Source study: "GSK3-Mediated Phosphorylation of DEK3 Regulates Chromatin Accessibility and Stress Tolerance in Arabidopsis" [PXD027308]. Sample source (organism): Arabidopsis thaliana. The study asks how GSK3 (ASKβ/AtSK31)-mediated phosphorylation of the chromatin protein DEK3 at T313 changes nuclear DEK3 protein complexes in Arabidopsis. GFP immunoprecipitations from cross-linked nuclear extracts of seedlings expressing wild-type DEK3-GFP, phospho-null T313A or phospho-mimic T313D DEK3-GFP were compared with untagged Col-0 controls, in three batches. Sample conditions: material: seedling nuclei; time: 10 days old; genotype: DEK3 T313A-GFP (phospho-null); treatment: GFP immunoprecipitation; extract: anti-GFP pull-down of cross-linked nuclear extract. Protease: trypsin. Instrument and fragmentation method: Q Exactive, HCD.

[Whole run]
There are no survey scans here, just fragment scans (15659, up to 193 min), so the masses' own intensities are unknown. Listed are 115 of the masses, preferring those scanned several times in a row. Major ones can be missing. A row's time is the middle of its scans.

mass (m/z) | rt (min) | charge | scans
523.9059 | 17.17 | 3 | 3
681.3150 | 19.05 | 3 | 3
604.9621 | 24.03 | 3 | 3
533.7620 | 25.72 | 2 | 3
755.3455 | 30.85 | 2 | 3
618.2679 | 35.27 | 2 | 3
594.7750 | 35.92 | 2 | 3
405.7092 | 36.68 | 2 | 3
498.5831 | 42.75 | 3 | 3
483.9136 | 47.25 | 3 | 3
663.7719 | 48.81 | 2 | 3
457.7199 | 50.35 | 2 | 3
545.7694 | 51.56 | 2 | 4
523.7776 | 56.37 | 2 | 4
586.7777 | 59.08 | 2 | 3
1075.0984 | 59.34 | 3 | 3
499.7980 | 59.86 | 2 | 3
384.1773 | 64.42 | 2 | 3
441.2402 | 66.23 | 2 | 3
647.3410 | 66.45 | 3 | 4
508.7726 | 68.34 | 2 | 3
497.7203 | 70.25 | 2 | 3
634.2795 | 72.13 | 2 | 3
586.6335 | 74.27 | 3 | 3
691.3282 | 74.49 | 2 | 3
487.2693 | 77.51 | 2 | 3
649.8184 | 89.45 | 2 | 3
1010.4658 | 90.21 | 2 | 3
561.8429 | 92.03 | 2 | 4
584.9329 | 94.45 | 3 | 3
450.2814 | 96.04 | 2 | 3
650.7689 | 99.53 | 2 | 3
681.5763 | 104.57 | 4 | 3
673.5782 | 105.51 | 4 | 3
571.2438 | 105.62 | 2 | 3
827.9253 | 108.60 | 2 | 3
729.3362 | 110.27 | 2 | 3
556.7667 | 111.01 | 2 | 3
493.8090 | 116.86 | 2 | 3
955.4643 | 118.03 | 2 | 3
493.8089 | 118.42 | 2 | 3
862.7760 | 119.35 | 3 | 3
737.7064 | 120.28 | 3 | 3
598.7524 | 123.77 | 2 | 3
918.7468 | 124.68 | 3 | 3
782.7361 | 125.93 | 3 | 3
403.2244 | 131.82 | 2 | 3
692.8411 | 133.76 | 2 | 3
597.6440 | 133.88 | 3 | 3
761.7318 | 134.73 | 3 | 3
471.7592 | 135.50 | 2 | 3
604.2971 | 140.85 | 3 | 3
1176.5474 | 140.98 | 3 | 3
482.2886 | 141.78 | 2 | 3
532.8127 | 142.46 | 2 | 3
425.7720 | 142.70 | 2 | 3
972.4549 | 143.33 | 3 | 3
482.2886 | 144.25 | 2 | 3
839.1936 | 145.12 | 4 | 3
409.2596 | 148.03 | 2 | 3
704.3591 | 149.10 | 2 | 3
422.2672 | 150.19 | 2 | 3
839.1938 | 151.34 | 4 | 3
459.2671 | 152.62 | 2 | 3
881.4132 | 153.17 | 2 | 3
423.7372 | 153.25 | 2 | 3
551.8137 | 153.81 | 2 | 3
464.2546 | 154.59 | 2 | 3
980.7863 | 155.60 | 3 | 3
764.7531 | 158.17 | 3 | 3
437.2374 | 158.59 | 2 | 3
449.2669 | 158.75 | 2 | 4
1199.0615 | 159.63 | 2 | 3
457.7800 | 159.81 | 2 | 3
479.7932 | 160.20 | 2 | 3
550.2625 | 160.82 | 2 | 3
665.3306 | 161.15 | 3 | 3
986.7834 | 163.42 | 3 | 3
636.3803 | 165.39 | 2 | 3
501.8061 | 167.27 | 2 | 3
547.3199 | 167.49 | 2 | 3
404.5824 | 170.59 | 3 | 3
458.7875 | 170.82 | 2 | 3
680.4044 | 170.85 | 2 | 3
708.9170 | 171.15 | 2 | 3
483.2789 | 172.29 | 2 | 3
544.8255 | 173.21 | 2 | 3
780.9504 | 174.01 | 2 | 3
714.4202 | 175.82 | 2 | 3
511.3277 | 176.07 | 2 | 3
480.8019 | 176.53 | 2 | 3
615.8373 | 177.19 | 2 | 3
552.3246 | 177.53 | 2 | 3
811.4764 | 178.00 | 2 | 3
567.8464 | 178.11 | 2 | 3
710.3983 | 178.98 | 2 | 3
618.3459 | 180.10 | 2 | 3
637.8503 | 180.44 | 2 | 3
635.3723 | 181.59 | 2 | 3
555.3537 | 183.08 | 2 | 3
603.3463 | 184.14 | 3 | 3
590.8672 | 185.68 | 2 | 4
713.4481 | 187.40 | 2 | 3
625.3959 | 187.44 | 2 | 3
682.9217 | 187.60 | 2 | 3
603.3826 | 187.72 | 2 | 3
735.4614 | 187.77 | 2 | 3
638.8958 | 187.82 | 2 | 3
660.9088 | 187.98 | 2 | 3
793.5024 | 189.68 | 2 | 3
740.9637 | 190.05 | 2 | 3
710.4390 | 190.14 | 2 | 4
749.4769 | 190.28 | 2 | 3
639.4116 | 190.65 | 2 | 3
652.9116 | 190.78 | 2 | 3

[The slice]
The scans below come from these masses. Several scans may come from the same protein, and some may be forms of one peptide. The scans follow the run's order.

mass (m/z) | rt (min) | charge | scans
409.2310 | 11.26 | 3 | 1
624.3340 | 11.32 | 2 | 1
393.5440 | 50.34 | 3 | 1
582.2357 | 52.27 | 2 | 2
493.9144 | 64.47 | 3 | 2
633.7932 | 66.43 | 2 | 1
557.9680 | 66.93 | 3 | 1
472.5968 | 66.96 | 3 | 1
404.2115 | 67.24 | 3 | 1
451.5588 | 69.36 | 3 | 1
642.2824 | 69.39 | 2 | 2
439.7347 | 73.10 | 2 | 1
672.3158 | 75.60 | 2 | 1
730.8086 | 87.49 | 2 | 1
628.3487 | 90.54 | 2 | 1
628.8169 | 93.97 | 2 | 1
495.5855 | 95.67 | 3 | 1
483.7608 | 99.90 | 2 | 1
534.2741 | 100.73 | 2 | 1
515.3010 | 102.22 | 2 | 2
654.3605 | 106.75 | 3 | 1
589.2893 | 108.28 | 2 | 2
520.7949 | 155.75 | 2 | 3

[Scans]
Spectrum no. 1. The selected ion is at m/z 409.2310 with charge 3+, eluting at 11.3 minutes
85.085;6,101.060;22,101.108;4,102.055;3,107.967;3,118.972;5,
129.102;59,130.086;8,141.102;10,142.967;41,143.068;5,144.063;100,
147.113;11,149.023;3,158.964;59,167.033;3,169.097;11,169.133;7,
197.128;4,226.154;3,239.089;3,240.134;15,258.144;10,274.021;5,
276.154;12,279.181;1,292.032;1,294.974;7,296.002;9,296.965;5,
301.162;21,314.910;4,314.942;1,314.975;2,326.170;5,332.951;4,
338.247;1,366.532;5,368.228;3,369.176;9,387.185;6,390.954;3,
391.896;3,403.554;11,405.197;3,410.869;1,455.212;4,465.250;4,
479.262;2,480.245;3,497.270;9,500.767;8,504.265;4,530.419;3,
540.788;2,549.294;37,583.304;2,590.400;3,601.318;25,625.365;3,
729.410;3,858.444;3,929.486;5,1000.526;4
Top candidate: KPAAEKPVEEK
How sure: 0.99
Other contenders: n/a
Source protein: Histone H2B.6 (H2B, O23629)
Explained peaks: 101.108 [a1], 102.055 [immonium E], 129.102 [y1-H2O], 130.086 [y1-NH3], 147.113 [y1], 226.154 [b2], 240.134 [b5-H2O^2], 258.144 [y2-H2O], 276.154 [y2], 279.181 [b3-H2O], 301.162 [y5^2], 326.170 [int PVE], 366.532 [y10^3], 368.228 [b4], 369.176 [int PAAE], 387.185 [y3-H2O], 403.554 [parent-NH3^3], 405.197 [y3], 455.212 [int PVEE], 465.250 [y8^2], 479.262 [b5-H2O], 480.245 [b5-NH3], 497.270 [b5], 500.767 [y9^2], 504.265 [y4], 549.294 [y10^2], 583.304 [y5-H2O], 601.318 [y5], 625.365 [b6], 729.410 [y6], 929.486 [y8], 1000.526 [y9]

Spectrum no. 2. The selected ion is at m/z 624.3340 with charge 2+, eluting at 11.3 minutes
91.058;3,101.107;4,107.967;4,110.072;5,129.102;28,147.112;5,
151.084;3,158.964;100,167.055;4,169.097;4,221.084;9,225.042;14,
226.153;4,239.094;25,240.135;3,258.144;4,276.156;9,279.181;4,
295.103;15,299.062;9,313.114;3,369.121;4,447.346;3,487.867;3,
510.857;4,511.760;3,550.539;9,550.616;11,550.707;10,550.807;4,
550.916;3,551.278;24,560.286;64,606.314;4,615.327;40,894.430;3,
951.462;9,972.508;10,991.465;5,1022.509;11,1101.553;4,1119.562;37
Against scan 1, the neutral mass is about 21.98 Da heavier. The peaks in common include that scan's b2, y1 and y2. Moved by the same mass, divided by the ion's charge: that scan's y8 to 951.462, y9 to 1022.509, y9^2 to 511.760, y10^2 to 560.286.
Top candidate: KPAAEKPVEEK plus a sodium ion in place of a proton (+21.982 Da), site not determined
How sure: 0.90
Other contenders: n/a
Source protein: Histone H2B.6 (H2B, O23629)
Explained peaks: 101.107 [a1], 129.102 [y1-H2O], 147.112 [y1], 169.097 [int PA], 226.153 [b2], 240.135 [int PAA], 258.144 [y2-H2O], 276.156 [y2], 279.181 [b3-H2O], 511.760 [y9^2], 551.278 [b10^2], 560.286 [y10^2], 615.327 [parent-H2O^2], 951.462 [y8], 972.508 [b9], 1022.509 [y9], 1101.553 [b10], 1119.562 [y10]

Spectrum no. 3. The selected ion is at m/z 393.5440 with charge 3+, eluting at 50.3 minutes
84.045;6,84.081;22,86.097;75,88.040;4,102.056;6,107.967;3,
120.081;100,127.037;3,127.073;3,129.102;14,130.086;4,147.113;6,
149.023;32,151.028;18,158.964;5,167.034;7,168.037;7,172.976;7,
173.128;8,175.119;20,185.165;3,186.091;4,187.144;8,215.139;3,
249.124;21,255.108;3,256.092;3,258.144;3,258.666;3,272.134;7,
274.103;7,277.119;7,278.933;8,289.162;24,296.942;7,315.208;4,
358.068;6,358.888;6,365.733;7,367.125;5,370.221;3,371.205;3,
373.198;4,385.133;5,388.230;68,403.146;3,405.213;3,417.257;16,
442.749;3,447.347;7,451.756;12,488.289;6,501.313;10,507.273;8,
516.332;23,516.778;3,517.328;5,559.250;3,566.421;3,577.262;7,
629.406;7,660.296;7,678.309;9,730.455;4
Top candidate: KFEGDTLVNR
How sure: 0.99
Other contenders: n/a
Source protein: Green fluorescent protein (GFP, P42212, Aequorea victoria)
Explained peaks: 84.045 [immonium E-H2O], 84.081 [immonium K-NH3], 86.097 [immonium L/I], 88.040 [immonium D], 102.056 [immonium E], 120.081 [immonium F], 175.119 [y1], 187.144 [int TL-CO], 215.139 [int TL], 249.124 [int FE-CO], 256.092 [int GDT-H2O], 272.134 [y2-NH3], 274.103 [int GDT], 277.119 [int FE], 289.162 [y2], 370.221 [y3-H2O], 371.205 [y3-NH3], 388.230 [y3], 403.146 [int EGDT], 405.213 [b3], 501.313 [y4], 559.250 [b5-H2O], 577.262 [b5], 660.296 [b6-H2O], 678.309 [b6]

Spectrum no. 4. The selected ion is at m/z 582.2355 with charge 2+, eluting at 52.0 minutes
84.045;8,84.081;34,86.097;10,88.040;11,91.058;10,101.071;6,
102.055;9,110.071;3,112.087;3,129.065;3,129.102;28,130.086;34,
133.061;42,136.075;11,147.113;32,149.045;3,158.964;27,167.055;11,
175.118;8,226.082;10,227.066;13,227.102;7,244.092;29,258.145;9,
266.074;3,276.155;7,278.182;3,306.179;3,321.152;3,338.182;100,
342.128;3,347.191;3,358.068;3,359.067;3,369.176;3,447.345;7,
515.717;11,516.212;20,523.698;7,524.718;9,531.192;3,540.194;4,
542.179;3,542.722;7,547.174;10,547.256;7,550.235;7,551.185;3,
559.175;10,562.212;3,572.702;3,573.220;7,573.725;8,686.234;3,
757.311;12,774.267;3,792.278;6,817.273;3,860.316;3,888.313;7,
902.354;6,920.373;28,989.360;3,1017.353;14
Top candidate: DQYEQMAEK and a sodium ion in place of a proton (+21.982 Da), position not fixed by the fragments
How sure: 0.90
Other contenders: n/a
Explained peaks: 84.045 [immonium E-H2O], 84.081 [immonium K-NH3], 88.040 [a1], 101.071 [immonium Q], 102.055 [immonium E], 129.102 [y1-H2O], 130.086 [y1-NH3], 136.075 [immonium Y], 147.113 [y1], 226.082 [b2-H2O], 227.066 [b2-NH3], 244.092 [b2], 258.145 [y2-H2O], 276.155 [y2], 347.191 [y3], 515.717 [y8-H2O^2], 516.212 [y8-NH3^2], 524.718 [y8^2], 573.220 [parent-H2O^2], 573.725 [parent-NH3^2], 686.234 [b5], 757.311 [y6], 817.273 [b6], 860.316 [a7], 888.313 [b7], 902.354 [y7-H2O], 920.373 [y7], 989.360 [a8], 1017.353 [b8]

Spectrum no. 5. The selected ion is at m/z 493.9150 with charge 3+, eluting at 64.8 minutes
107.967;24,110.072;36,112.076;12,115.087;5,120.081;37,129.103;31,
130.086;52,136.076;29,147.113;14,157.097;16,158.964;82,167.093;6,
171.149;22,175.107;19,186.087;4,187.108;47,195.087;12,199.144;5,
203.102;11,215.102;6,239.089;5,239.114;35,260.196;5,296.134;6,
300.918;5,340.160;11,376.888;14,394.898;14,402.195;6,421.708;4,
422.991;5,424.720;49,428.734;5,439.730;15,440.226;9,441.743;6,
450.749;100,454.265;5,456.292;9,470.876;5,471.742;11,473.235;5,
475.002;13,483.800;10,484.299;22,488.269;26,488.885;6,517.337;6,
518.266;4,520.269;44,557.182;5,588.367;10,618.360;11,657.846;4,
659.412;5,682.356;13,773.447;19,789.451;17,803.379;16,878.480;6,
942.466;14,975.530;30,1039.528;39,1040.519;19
Top candidate: TTTHPPYFQM(ox)IK
How sure: 0.99
Other contenders: n/a
Source protein: hypothetical protein (At2g18050, A0A178VX64)
Explained peaks: 110.072 [immonium H], 120.081 [immonium F], 129.103 [y1-H2O], 130.086 [y1-NH3], 136.076 [immonium Y], 147.113 [y1], 175.107 [a2], 203.102 [b2], 260.196 [y2], 340.160 [int TTH], 471.742 [y7^2], 473.235 [b8^2], 488.269 [y8-CH4SO^2], 518.266 [y4-NH3], 520.269 [y8^2], 618.360 [y5-CH4SO], 682.356 [y5], 878.480 [y7-CH4SO], 942.466 [y7], 975.530 [y8-CH4SO], 1039.528 [y8]

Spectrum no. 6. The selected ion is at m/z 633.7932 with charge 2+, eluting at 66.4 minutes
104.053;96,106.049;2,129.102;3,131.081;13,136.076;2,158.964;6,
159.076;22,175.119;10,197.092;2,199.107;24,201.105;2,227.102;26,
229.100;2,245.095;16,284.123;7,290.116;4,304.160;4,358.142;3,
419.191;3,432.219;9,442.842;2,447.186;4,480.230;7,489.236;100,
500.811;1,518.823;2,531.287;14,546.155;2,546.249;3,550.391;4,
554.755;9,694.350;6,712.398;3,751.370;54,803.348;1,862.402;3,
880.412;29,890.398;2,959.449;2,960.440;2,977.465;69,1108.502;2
Top candidate: SAMPEGYVQER
How sure: 0.99
Other contenders: n/a
Source protein: Green fluorescent protein (GFP, P42212, Aequorea victoria)
Explained peaks: 104.053 [immonium M], 131.081 [a2], 136.076 [immonium Y], 159.076 [b2], 175.119 [y1], 199.107 [int PE-CO], 201.105 [int MP-CO], 227.102 [int PE], 229.100 [int MP], 284.123 [int PEG], 290.116 [b3], 304.160 [y2], 358.142 [int MPE], 432.219 [y3], 447.186 [int PEGY], 480.230 [y8-H2O^2], 489.236 [y8^2], 531.287 [y4], 554.755 [y9^2], 694.350 [y5], 751.370 [y6], 862.402 [y7-H2O], 880.412 [y7], 959.449 [y8-H2O], 960.440 [y8-NH3], 977.465 [y8], 1108.502 [y9]

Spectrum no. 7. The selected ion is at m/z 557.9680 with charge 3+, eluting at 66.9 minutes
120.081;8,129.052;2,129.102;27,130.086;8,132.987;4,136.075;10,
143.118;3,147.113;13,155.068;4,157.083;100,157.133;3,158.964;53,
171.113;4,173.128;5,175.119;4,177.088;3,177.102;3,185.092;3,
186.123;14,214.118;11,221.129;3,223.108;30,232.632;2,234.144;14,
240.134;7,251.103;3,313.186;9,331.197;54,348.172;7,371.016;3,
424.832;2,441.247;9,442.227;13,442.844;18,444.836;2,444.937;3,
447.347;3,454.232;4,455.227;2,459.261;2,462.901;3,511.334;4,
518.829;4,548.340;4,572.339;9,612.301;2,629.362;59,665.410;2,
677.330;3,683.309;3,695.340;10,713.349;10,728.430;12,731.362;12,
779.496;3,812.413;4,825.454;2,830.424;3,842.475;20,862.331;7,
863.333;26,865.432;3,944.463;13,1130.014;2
Top candidate: EKVN(deam)GTTVNVGIQPSK
How sure: 0.95
Other contenders: n/a
Source protein: Large ribosomal subunit protein uL24z (RPL26A, P51414)
Explained peaks: 129.102 [y1-H2O], 130.086 [y1-NH3], 143.118 [int GI-CO], 147.113 [y1], 171.113 [int GI], 185.092 [int PS], 186.123 [int VN-CO], 214.118 [int VN], 221.129 [y4-H2O^2], 234.144 [y2], 240.134 [b2-H2O], 313.186 [y3-H2O], 331.197 [y3], 441.247 [y4-H2O], 442.227 [y4-NH3], 454.232 [b4-H2O], 459.261 [y4], 572.339 [y5], 612.301 [b6-H2O], 629.362 [y6], 713.349 [b7-H2O], 728.430 [y7], 731.362 [b7], 812.413 [b8-H2O], 825.454 [y8-NH3], 830.424 [b8], 842.475 [y8], 944.463 [b9]

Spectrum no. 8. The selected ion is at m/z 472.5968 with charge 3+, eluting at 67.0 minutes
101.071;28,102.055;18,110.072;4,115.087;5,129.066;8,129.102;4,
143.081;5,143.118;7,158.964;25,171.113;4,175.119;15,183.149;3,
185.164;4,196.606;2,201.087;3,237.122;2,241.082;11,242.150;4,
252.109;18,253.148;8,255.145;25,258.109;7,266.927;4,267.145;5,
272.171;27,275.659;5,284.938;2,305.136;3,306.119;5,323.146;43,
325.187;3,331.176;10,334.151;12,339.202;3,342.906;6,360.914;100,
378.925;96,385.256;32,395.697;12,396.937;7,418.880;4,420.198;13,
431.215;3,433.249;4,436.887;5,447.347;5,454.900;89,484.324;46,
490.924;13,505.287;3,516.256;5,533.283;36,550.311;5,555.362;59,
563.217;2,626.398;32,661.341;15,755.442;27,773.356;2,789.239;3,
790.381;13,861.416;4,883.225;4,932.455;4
Top candidate: no confident match

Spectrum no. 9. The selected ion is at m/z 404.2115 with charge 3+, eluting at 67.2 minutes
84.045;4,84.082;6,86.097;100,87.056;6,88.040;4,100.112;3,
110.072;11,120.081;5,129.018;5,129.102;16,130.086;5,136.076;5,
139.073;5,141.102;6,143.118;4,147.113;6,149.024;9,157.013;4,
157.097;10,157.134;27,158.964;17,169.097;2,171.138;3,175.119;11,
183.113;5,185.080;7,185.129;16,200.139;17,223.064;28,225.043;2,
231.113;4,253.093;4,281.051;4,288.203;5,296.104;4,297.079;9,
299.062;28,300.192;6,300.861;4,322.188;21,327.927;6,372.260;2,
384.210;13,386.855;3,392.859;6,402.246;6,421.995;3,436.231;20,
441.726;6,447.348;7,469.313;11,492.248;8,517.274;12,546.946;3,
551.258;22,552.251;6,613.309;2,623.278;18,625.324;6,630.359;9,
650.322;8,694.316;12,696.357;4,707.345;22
Top candidate: NLTDHIDNIR
How sure: 0.99
Other contenders: n/a
Source protein: DNA topoisomerase 1 alpha (TOP1A, P30181)
Explained peaks: 86.097 [immonium L/I], 87.056 [a1], 88.040 [immonium D], 110.072 [immonium H], 175.119 [y1], 200.139 [a2], 288.203 [y2], 384.210 [y6^2], 402.246 [y3], 441.726 [y7^2], 492.248 [y8^2], 517.274 [y4], 630.359 [y5]

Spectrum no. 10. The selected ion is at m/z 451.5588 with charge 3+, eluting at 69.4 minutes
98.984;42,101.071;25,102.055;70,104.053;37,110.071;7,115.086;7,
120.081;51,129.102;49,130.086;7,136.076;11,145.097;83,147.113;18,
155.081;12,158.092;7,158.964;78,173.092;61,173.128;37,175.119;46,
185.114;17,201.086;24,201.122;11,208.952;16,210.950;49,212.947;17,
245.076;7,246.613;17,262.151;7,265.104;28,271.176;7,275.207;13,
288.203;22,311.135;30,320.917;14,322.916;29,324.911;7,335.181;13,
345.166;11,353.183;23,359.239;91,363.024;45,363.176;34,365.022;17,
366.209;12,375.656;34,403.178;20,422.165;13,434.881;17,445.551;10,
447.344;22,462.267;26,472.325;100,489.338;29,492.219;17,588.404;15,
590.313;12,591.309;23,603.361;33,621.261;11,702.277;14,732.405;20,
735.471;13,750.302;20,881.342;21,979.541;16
Top candidate: KN(-nh3)HEEEMLALR
How sure: 0.75
Other contenders: n/a
Explained peaks: 102.055 [immonium E], 104.053 [immonium M], 110.071 [immonium H], 158.092 [y1-NH3], 175.119 [y1], 246.613 [b4^2], 271.176 [y2-NH3], 288.203 [y2], 311.135 [b5^2], 335.181 [a3], 345.166 [b3-H2O], 359.239 [y3], 363.176 [b3], 375.656 [b6^2], 445.551 [parent-H2O^3], 472.325 [y4], 492.219 [b4], 603.361 [y5], 621.261 [b5], 732.405 [y6], 750.302 [b6], 881.342 [b7]

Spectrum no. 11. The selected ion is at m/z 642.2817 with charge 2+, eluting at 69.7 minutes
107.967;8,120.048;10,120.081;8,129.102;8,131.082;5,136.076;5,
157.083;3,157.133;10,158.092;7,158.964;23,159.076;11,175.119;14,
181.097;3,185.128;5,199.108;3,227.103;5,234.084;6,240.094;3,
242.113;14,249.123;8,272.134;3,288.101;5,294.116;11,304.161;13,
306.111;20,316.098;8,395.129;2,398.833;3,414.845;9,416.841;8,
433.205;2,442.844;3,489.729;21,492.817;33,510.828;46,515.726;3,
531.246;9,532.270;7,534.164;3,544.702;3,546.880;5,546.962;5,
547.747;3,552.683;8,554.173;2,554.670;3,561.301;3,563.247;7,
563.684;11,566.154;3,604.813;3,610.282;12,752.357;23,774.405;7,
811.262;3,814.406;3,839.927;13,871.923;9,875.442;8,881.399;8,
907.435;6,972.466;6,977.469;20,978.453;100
Relative to scan 6, this peptide measures about 16.98 Da heavier. Shared peaks include scan 6's b2, y1 and y2. Moved by the same mass, divided by the ion's charge: scan 6's y9^2 to 563.247.
Top candidate: SAM(ox)PEGYVQ(deam)ER
How sure: 0.99
Other contenders: n/a
Source protein: Green fluorescent protein (GFP, P42212, Aequorea victoria)
Explained peaks: 131.082 [a2], 136.076 [immonium Y], 158.092 [y1-NH3], 159.076 [b2], 175.119 [y1], 242.113 [b3-CH4SO], 288.101 [b3-H2O], 304.161 [y2], 306.111 [b3], 433.205 [y3], 489.729 [y8^2], 531.246 [y9-CH4SO^2], 532.270 [y4], 563.247 [y9^2], 610.282 [parent-CH4SO^2], 752.357 [y6], 881.399 [y7], 978.453 [y8]

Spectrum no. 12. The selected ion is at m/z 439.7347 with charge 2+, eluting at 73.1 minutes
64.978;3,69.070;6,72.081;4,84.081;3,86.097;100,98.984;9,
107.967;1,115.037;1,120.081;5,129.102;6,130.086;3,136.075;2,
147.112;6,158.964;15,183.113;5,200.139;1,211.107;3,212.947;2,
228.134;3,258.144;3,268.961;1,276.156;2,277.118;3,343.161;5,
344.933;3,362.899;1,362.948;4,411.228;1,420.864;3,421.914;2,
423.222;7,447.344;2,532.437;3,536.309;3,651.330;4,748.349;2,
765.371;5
Top candidate: LNDLEFK
How sure: 0.45
Other contenders: LNDIEFK [0.45]
I/L variants: identical fragment masses.
Source protein: Uncharacterized protein F9E11.1 (F9E11.1, Q9C6A5)
Explained peaks (first sequence): 84.081 [immonium K-NH3], 86.097 [immonium L/I], 120.081 [immonium F], 129.102 [y1-H2O], 130.086 [y1-NH3], 147.112 [y1], 200.139 [a2], 211.107 [b2-NH3], 228.134 [b2], 277.118 [int EF], 343.161 [b3], 423.222 [y3], 536.309 [y4], 651.330 [y5], 748.349 [y6-NH3], 765.371 [y6]

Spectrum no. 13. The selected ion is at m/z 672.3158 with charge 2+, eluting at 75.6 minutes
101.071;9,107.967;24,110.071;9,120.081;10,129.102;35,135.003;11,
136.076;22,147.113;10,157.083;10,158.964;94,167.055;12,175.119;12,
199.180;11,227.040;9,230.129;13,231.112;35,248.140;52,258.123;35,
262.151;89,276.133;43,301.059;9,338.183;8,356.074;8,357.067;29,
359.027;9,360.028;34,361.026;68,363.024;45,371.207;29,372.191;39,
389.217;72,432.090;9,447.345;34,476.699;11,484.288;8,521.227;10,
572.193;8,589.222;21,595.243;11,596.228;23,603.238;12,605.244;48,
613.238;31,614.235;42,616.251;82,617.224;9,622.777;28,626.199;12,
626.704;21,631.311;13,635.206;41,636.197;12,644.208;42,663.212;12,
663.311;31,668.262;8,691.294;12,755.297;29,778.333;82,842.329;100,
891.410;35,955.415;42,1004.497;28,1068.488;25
Top candidate: QFLISSM(ox)SGDSR
How sure: 0.99
Other contenders: n/a
Source protein: Sister chromatid cohesion protein PDS5 homolog A (PDS5A, B6EUB3)
Explained peaks: 101.071 [a1], 120.081 [immonium F], 175.119 [y1], 248.140 [a2], 258.123 [b2-H2O], 262.151 [y2], 276.133 [b2], 371.207 [b3-H2O], 372.191 [b3-NH3], 389.217 [b3], 484.288 [b4-H2O], 521.227 [y5], 663.311 [parent-H2O^2], 668.262 [y6], 691.294 [y7-CH4SO], 755.297 [y7], 778.333 [y8-CH4SO], 842.329 [y8], 891.410 [y9-CH4SO], 955.415 [y9], 1004.497 [y10-CH4SO], 1068.488 [y10]

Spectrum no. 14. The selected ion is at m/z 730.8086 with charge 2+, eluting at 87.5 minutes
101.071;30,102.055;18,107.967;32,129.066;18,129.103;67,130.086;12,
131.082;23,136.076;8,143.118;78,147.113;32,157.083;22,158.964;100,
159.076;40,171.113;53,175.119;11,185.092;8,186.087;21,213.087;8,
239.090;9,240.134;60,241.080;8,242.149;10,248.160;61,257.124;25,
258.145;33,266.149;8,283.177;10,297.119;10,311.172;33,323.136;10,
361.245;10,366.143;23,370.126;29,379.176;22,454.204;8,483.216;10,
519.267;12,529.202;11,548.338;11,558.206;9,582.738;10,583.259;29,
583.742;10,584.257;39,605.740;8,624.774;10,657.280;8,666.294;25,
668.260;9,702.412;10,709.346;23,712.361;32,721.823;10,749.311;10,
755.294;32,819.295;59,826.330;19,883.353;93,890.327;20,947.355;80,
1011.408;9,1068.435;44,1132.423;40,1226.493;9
Top candidate: GISAGQGASC[+45.9877]GFGM[+15.9949]R
How sure: 0.90
Other contenders: n/a
Source protein: Large ribosomal subunit protein uL15c (RPL15, P25873)
Explained peaks: 101.071 [immonium Q], 143.118 [a2], 171.113 [b2], 175.119 [y1], 240.134 [b3-H2O], 257.124 [int AGQ], 258.145 [b3], 311.172 [b4-H2O], 379.176 [y3], 519.267 [y5-CH4SO], 529.202 [y10-H2O^2], 558.206 [y11-NH3^2], 583.259 [y5], 668.260 [y6-CH4SO], 755.294 [y7-CH4SO], 819.295 [y7], 826.330 [y8-CH4SO], 883.353 [y9-CH4SO], 890.327 [y8], 947.355 [y9], 1011.408 [y10-CH4SO], 1068.435 [y11-CH4SO], 1132.423 [y11]

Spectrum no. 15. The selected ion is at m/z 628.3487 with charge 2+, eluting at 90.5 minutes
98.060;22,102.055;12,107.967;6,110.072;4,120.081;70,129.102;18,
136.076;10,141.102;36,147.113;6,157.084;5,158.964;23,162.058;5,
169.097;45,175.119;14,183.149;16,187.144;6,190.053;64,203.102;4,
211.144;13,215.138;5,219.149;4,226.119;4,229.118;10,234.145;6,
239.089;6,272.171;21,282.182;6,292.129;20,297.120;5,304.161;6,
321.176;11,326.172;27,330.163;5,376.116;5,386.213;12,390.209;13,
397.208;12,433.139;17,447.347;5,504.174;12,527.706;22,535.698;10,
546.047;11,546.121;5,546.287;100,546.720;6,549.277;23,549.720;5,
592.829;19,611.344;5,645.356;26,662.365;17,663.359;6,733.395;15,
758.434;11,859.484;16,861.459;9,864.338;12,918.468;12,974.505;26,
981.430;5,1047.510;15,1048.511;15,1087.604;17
Top candidate: APLDTLVPQSSK
How sure: 0.99
Other contenders: n/a
Source protein: Sister chromatid cohesion protein PDS5 homolog D (PDS5D, A8MRD9)
Explained peaks: 129.102 [y1-H2O], 141.102 [a2], 147.113 [y1], 169.097 [b2], 234.145 [y2], 282.182 [b3], 321.176 [y3], 326.172 [int PLD], 330.163 [int LDT], 397.208 [b4], 546.287 [y5], 592.829 [y11^2], 611.344 [b6], 645.356 [y6], 758.434 [y7], 859.484 [y8], 974.505 [y9], 1087.604 [y10]

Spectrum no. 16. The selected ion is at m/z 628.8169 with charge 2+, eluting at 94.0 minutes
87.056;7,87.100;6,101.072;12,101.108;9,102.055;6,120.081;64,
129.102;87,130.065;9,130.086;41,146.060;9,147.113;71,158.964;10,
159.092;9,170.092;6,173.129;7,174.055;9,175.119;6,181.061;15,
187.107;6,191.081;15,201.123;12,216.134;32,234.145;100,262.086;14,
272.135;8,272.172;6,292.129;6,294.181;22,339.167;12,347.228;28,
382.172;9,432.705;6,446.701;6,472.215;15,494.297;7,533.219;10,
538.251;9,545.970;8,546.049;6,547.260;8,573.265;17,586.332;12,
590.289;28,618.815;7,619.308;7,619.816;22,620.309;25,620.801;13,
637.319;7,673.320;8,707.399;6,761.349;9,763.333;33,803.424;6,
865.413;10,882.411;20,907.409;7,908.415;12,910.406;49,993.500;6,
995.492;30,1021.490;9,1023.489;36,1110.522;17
Top candidate: RDAETW(kyn)FLSK
How sure: 0.90
Other contenders: n/a
Explained peaks: 101.108 [immonium K], 102.055 [immonium E], 120.081 [immonium F], 129.102 [y1-H2O], 130.086 [y1-NH3], 147.113 [y1], 159.092 [immonium W], 173.129 [int LS-CO], 201.123 [int LS], 216.134 [y2-H2O], 234.145 [y2], 272.135 [b2], 292.129 [int TW(kyn)], 347.228 [y3], 382.172 [b6^2], 446.701 [b7-H2O^2], 472.215 [b4], 494.297 [y4], 573.265 [b5], 619.816 [parent-H2O^2], 620.309 [parent-NH3^2], 763.333 [b6], 882.411 [a7], 910.406 [b7], 995.492 [a8], 1023.489 [b8], 1110.522 [b9]

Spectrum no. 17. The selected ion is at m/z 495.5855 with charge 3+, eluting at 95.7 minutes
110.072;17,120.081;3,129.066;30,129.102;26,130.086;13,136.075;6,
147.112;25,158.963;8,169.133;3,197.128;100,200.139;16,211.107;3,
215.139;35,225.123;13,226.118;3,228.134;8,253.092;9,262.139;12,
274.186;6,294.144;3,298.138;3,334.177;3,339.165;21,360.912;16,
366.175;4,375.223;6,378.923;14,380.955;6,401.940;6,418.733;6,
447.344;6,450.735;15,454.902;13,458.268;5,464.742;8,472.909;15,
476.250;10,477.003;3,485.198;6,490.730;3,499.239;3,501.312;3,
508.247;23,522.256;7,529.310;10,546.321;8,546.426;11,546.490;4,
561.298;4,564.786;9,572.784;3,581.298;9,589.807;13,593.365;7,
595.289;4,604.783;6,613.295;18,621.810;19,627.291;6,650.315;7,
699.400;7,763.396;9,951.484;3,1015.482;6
Top candidate: EINLDHLQM(ox)LDK
How sure: 0.99
Other contenders: n/a
Source protein: Sister chromatid cohesion protein PDS5 homolog A (PDS5A, B6EUB3)
Explained peaks: 110.072 [immonium H], 129.102 [y1-H2O], 130.086 [y1-NH3], 147.112 [y1], 215.139 [a2], 225.123 [b2-H2O], 262.139 [y2], 339.165 [b3-H2O], 366.175 [int LDH], 375.223 [y3], 418.733 [y7-CH4SO^2], 450.735 [y7^2], 476.250 [y8-CH4SO^2], 499.239 [y8-H2O^2], 508.247 [y8^2], 522.256 [y4], 564.786 [y9^2], 589.807 [y10-CH4SO^2], 613.295 [y10-NH3^2], 621.810 [y10^2], 650.315 [y5], 699.400 [y6-CH4SO], 763.396 [y6], 951.484 [y8-CH4SO], 1015.482 [y8]

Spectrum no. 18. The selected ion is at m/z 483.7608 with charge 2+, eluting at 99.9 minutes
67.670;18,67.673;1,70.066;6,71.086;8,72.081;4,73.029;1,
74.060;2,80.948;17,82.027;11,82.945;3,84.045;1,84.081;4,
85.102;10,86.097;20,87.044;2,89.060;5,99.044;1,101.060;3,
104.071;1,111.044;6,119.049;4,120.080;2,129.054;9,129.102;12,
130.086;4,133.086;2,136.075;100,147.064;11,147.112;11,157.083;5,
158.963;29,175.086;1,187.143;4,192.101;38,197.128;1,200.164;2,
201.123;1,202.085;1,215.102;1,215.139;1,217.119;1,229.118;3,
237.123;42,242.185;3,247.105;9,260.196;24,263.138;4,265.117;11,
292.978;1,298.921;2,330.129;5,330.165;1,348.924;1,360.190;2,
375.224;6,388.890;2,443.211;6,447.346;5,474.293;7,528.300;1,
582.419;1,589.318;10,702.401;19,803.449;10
Top candidate: YTLDVDLK
How sure: 0.99
Other contenders: n/a
Source protein: Large ribosomal subunit protein eL27x (RPL27C, P51419) (or a close relative)
Explained peaks: 72.081 [immonium V], 74.060 [immonium T], 84.081 [immonium K-NH3], 86.097 [immonium L/I], 129.102 [y1-H2O], 130.086 [y1-NH3], 136.075 [immonium Y], 147.112 [y1], 187.143 [int TL-CO], 197.128 [int TL-H2O], 201.123 [int LD-CO], 215.102 [int DV], 215.139 [int TL], 229.118 [int LD], 237.123 [a2], 242.185 [y2-H2O], 247.105 [b2-H2O], 260.196 [y2], 265.117 [b2], 330.129 [int DVD], 330.165 [int TLD], 360.190 [b3-H2O], 375.224 [y3], 443.211 [int LDVD], 474.293 [y4], 589.318 [y5], 702.401 [y6], 803.449 [y7]

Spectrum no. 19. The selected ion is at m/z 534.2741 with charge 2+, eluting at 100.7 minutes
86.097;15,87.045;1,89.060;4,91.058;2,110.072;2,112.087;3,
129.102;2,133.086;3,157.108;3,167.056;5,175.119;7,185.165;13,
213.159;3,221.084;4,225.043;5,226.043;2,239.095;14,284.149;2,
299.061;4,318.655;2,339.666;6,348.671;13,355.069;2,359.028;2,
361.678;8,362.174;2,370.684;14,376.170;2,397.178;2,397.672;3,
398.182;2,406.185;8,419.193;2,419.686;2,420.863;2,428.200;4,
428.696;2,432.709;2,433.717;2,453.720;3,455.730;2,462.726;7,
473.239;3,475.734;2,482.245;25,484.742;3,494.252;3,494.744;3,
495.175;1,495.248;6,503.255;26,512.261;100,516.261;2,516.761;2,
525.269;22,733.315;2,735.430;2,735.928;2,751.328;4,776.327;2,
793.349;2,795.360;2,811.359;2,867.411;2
Top candidate: VLDELTLAR with a calcium ion in place of two protons (+37.947 Da) (unlocalised)
How sure: 0.30
Other contenders: n/a
Explained peaks: 86.097 [immonium L/I], 112.087 [immonium R-NH3], 157.108 [y1-H2O], 175.119 [y1], 185.165 [a2], 213.159 [b2], 419.193 [y7-H2O^2], 419.686 [y7-NH3^2], 428.200 [y7^2], 475.734 [y8-H2O^2], 484.742 [y8^2], 495.175 [b4], 525.269 [parent-H2O^2]

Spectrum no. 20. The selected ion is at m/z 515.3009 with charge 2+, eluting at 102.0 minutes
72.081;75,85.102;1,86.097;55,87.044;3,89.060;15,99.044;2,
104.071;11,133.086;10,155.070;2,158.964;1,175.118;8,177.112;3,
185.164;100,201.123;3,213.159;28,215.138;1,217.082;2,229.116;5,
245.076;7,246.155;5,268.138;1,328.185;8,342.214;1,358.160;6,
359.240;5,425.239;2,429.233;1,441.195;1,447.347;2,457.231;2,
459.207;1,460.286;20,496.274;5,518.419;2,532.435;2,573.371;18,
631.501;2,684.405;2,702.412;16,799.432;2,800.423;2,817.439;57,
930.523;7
Top candidate: VLDELTLAR
How sure: 0.99
Other contenders: n/a
Explained peaks: 72.081 [immonium V], 86.097 [immonium L/I], 175.118 [y1], 185.164 [a2], 201.123 [int LD-CO], 213.159 [b2], 215.138 [int LT], 217.082 [int DE-CO], 229.116 [int LD], 245.076 [int DE], 246.155 [y2], 328.185 [b3], 342.214 [y3-NH3], 358.160 [int LDE], 359.240 [y3], 429.233 [a4], 457.231 [b4], 459.207 [int DELT], 460.286 [y4], 573.371 [y5], 684.405 [y6-H2O], 702.412 [y6], 799.432 [y7-H2O], 817.439 [y7], 930.523 [y8]

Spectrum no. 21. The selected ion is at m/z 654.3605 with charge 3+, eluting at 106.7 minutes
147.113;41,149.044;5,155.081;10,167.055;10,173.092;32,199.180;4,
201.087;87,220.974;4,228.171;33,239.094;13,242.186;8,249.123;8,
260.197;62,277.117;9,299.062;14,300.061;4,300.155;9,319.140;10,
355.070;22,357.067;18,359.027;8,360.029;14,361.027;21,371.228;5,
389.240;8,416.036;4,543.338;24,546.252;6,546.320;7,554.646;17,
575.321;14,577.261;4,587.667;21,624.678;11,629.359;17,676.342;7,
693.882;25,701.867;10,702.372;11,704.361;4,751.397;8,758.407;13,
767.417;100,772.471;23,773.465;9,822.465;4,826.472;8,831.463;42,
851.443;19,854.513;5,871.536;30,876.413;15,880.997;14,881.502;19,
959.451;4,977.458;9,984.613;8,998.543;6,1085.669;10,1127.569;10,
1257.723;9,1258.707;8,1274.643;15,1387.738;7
Top candidate: AEVKFEGDTLVNRIELK
How sure: 0.99
Other contenders: n/a
Source protein: Green fluorescent protein (GFP, P42212, Aequorea victoria)
Explained peaks: 147.113 [y1], 173.092 [a2], 201.087 [b2], 228.171 [int VK], 242.186 [y2-H2O], 249.123 [int FE-CO], 260.197 [y2], 277.117 [int FE], 300.155 [b3], 371.228 [y3-H2O], 389.240 [y3], 543.338 [y9^2], 554.646 [y14^3], 575.321 [b5], 587.667 [y15^3], 629.359 [y11^2], 693.882 [y12^2], 704.361 [b6], 758.407 [y13-H2O^2], 767.417 [y13^2], 772.471 [y6], 822.465 [y14-H2O^2], 831.463 [y14^2], 851.443 [b15^2], 854.513 [y7-NH3], 871.536 [y7], 876.413 [b8], 880.997 [y15^2], 881.502 [y15^2 iso1], 959.451 [b9-H2O], 977.458 [b9], 984.613 [y8], 1085.669 [y9], 1257.723 [y11]

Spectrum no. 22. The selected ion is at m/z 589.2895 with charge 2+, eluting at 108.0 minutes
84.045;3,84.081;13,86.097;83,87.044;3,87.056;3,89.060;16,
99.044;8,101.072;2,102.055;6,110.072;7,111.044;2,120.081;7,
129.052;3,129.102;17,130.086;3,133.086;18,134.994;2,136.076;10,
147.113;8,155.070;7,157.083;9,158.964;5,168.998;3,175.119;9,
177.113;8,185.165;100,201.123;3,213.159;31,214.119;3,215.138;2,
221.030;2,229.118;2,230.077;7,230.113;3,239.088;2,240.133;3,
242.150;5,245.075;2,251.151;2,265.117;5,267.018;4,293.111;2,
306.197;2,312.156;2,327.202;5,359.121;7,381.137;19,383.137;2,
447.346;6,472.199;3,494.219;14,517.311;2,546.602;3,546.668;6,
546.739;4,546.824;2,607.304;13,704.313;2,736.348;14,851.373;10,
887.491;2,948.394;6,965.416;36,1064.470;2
Top candidate: LVNDELIGC[+45.9877]R
How sure: 0.90
Other contenders: n/a
Source protein: Sister chromatid cohesion protein PDS5 homolog A (PDS5A, B6EUB3)
Explained peaks: 84.045 [immonium E-H2O], 86.097 [immonium L/I], 87.056 [immonium N], 102.055 [immonium E], 175.119 [y1], 185.165 [a2], 213.159 [b2], 214.119 [int VN], 230.077 [int ND], 245.075 [int DE], 327.202 [b3], 359.121 [int NDE], 381.137 [y3], 494.219 [y4], 607.304 [y5], 736.348 [y6], 851.373 [y7], 948.394 [y8-NH3], 965.416 [y8]

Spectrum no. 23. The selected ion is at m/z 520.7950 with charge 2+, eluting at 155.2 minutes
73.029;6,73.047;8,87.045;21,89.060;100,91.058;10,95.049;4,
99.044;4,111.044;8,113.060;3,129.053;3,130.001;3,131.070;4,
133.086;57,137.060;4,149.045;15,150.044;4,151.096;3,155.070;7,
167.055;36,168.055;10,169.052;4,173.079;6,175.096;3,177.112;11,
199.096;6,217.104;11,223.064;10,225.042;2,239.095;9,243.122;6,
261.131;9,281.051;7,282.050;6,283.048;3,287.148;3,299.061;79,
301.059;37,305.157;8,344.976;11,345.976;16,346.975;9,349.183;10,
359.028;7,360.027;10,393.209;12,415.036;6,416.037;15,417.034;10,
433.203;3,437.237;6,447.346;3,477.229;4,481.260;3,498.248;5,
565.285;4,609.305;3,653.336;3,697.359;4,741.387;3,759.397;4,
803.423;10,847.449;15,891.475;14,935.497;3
Top candidate: none found

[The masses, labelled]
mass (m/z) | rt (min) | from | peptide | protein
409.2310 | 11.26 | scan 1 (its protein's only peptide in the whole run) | KPAAEKPVEEK | H2B (rests on one peptide)
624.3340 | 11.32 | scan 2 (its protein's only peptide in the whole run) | KPAAEKPVEEK, carrying a sodium ion in place of a proton (+21.982 Da) at an undetermined site | H2B (rests on one peptide)
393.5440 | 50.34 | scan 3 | KFEGDTLVNR | GFP
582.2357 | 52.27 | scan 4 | DQYEQMAEK + a sodium ion in place of a proton (+21.982 Da) (site open) | -
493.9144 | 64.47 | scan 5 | TTTHPPYFQM(ox)IK | hypothetical protein (A0A178VX64)
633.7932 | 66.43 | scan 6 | SAMPEGYVQER | GFP
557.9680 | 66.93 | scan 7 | EKVN(deam)GTTVNVGIQPSK | RPL26A
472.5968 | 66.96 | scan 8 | no label | -
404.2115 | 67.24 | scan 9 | NLTDHIDNIR | TOP1A
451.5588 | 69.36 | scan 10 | KN(-nh3)HEEEMLALR (uncertain) | -
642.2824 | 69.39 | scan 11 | SAM(ox)PEGYVQ(deam)ER | GFP
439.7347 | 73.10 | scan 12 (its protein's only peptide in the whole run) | LNDLEFK (I or L uncertain) | F9E11.1 (rests on one peptide)
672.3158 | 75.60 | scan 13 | QFLISSM(ox)SGDSR | PDS5A
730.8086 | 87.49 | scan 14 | GISAGQGASC[+45.9877]GFGM[+15.9949]R | RPL15
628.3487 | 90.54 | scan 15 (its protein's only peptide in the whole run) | APLDTLVPQSSK | PDS5D (rests on one peptide)
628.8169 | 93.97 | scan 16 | RDAETW(kyn)FLSK | -
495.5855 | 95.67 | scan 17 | EINLDHLQM(ox)LDK | PDS5A
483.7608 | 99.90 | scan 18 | YTLDVDLK | RPL27C (or a close relative)
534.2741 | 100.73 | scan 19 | VLDELTLAR plus a calcium ion in place of two protons (+37.947 Da), site not determined (only a guess) | -
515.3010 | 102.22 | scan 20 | VLDELTLAR | -
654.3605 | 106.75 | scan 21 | AEVKFEGDTLVNRIELK | GFP
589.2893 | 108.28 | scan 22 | LVNDELIGC[+45.9877]R | PDS5A
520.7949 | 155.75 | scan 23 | no label | -

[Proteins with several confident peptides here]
- Scans 3, 6, 11 and 21: 3 peptides of Green fluorescent protein (GFP, P42212, Aequorea victoria). These scans cover residues 86-96 and 110-126 of its 238 residues.
- Scans 13, 17 and 22: 3 peptides of Sister chromatid cohesion protein PDS5 homolog A (PDS5A, B6EUB3). These scans cover residues 229-240, 1190-1201 and 1362-1371 of its 1605 residues.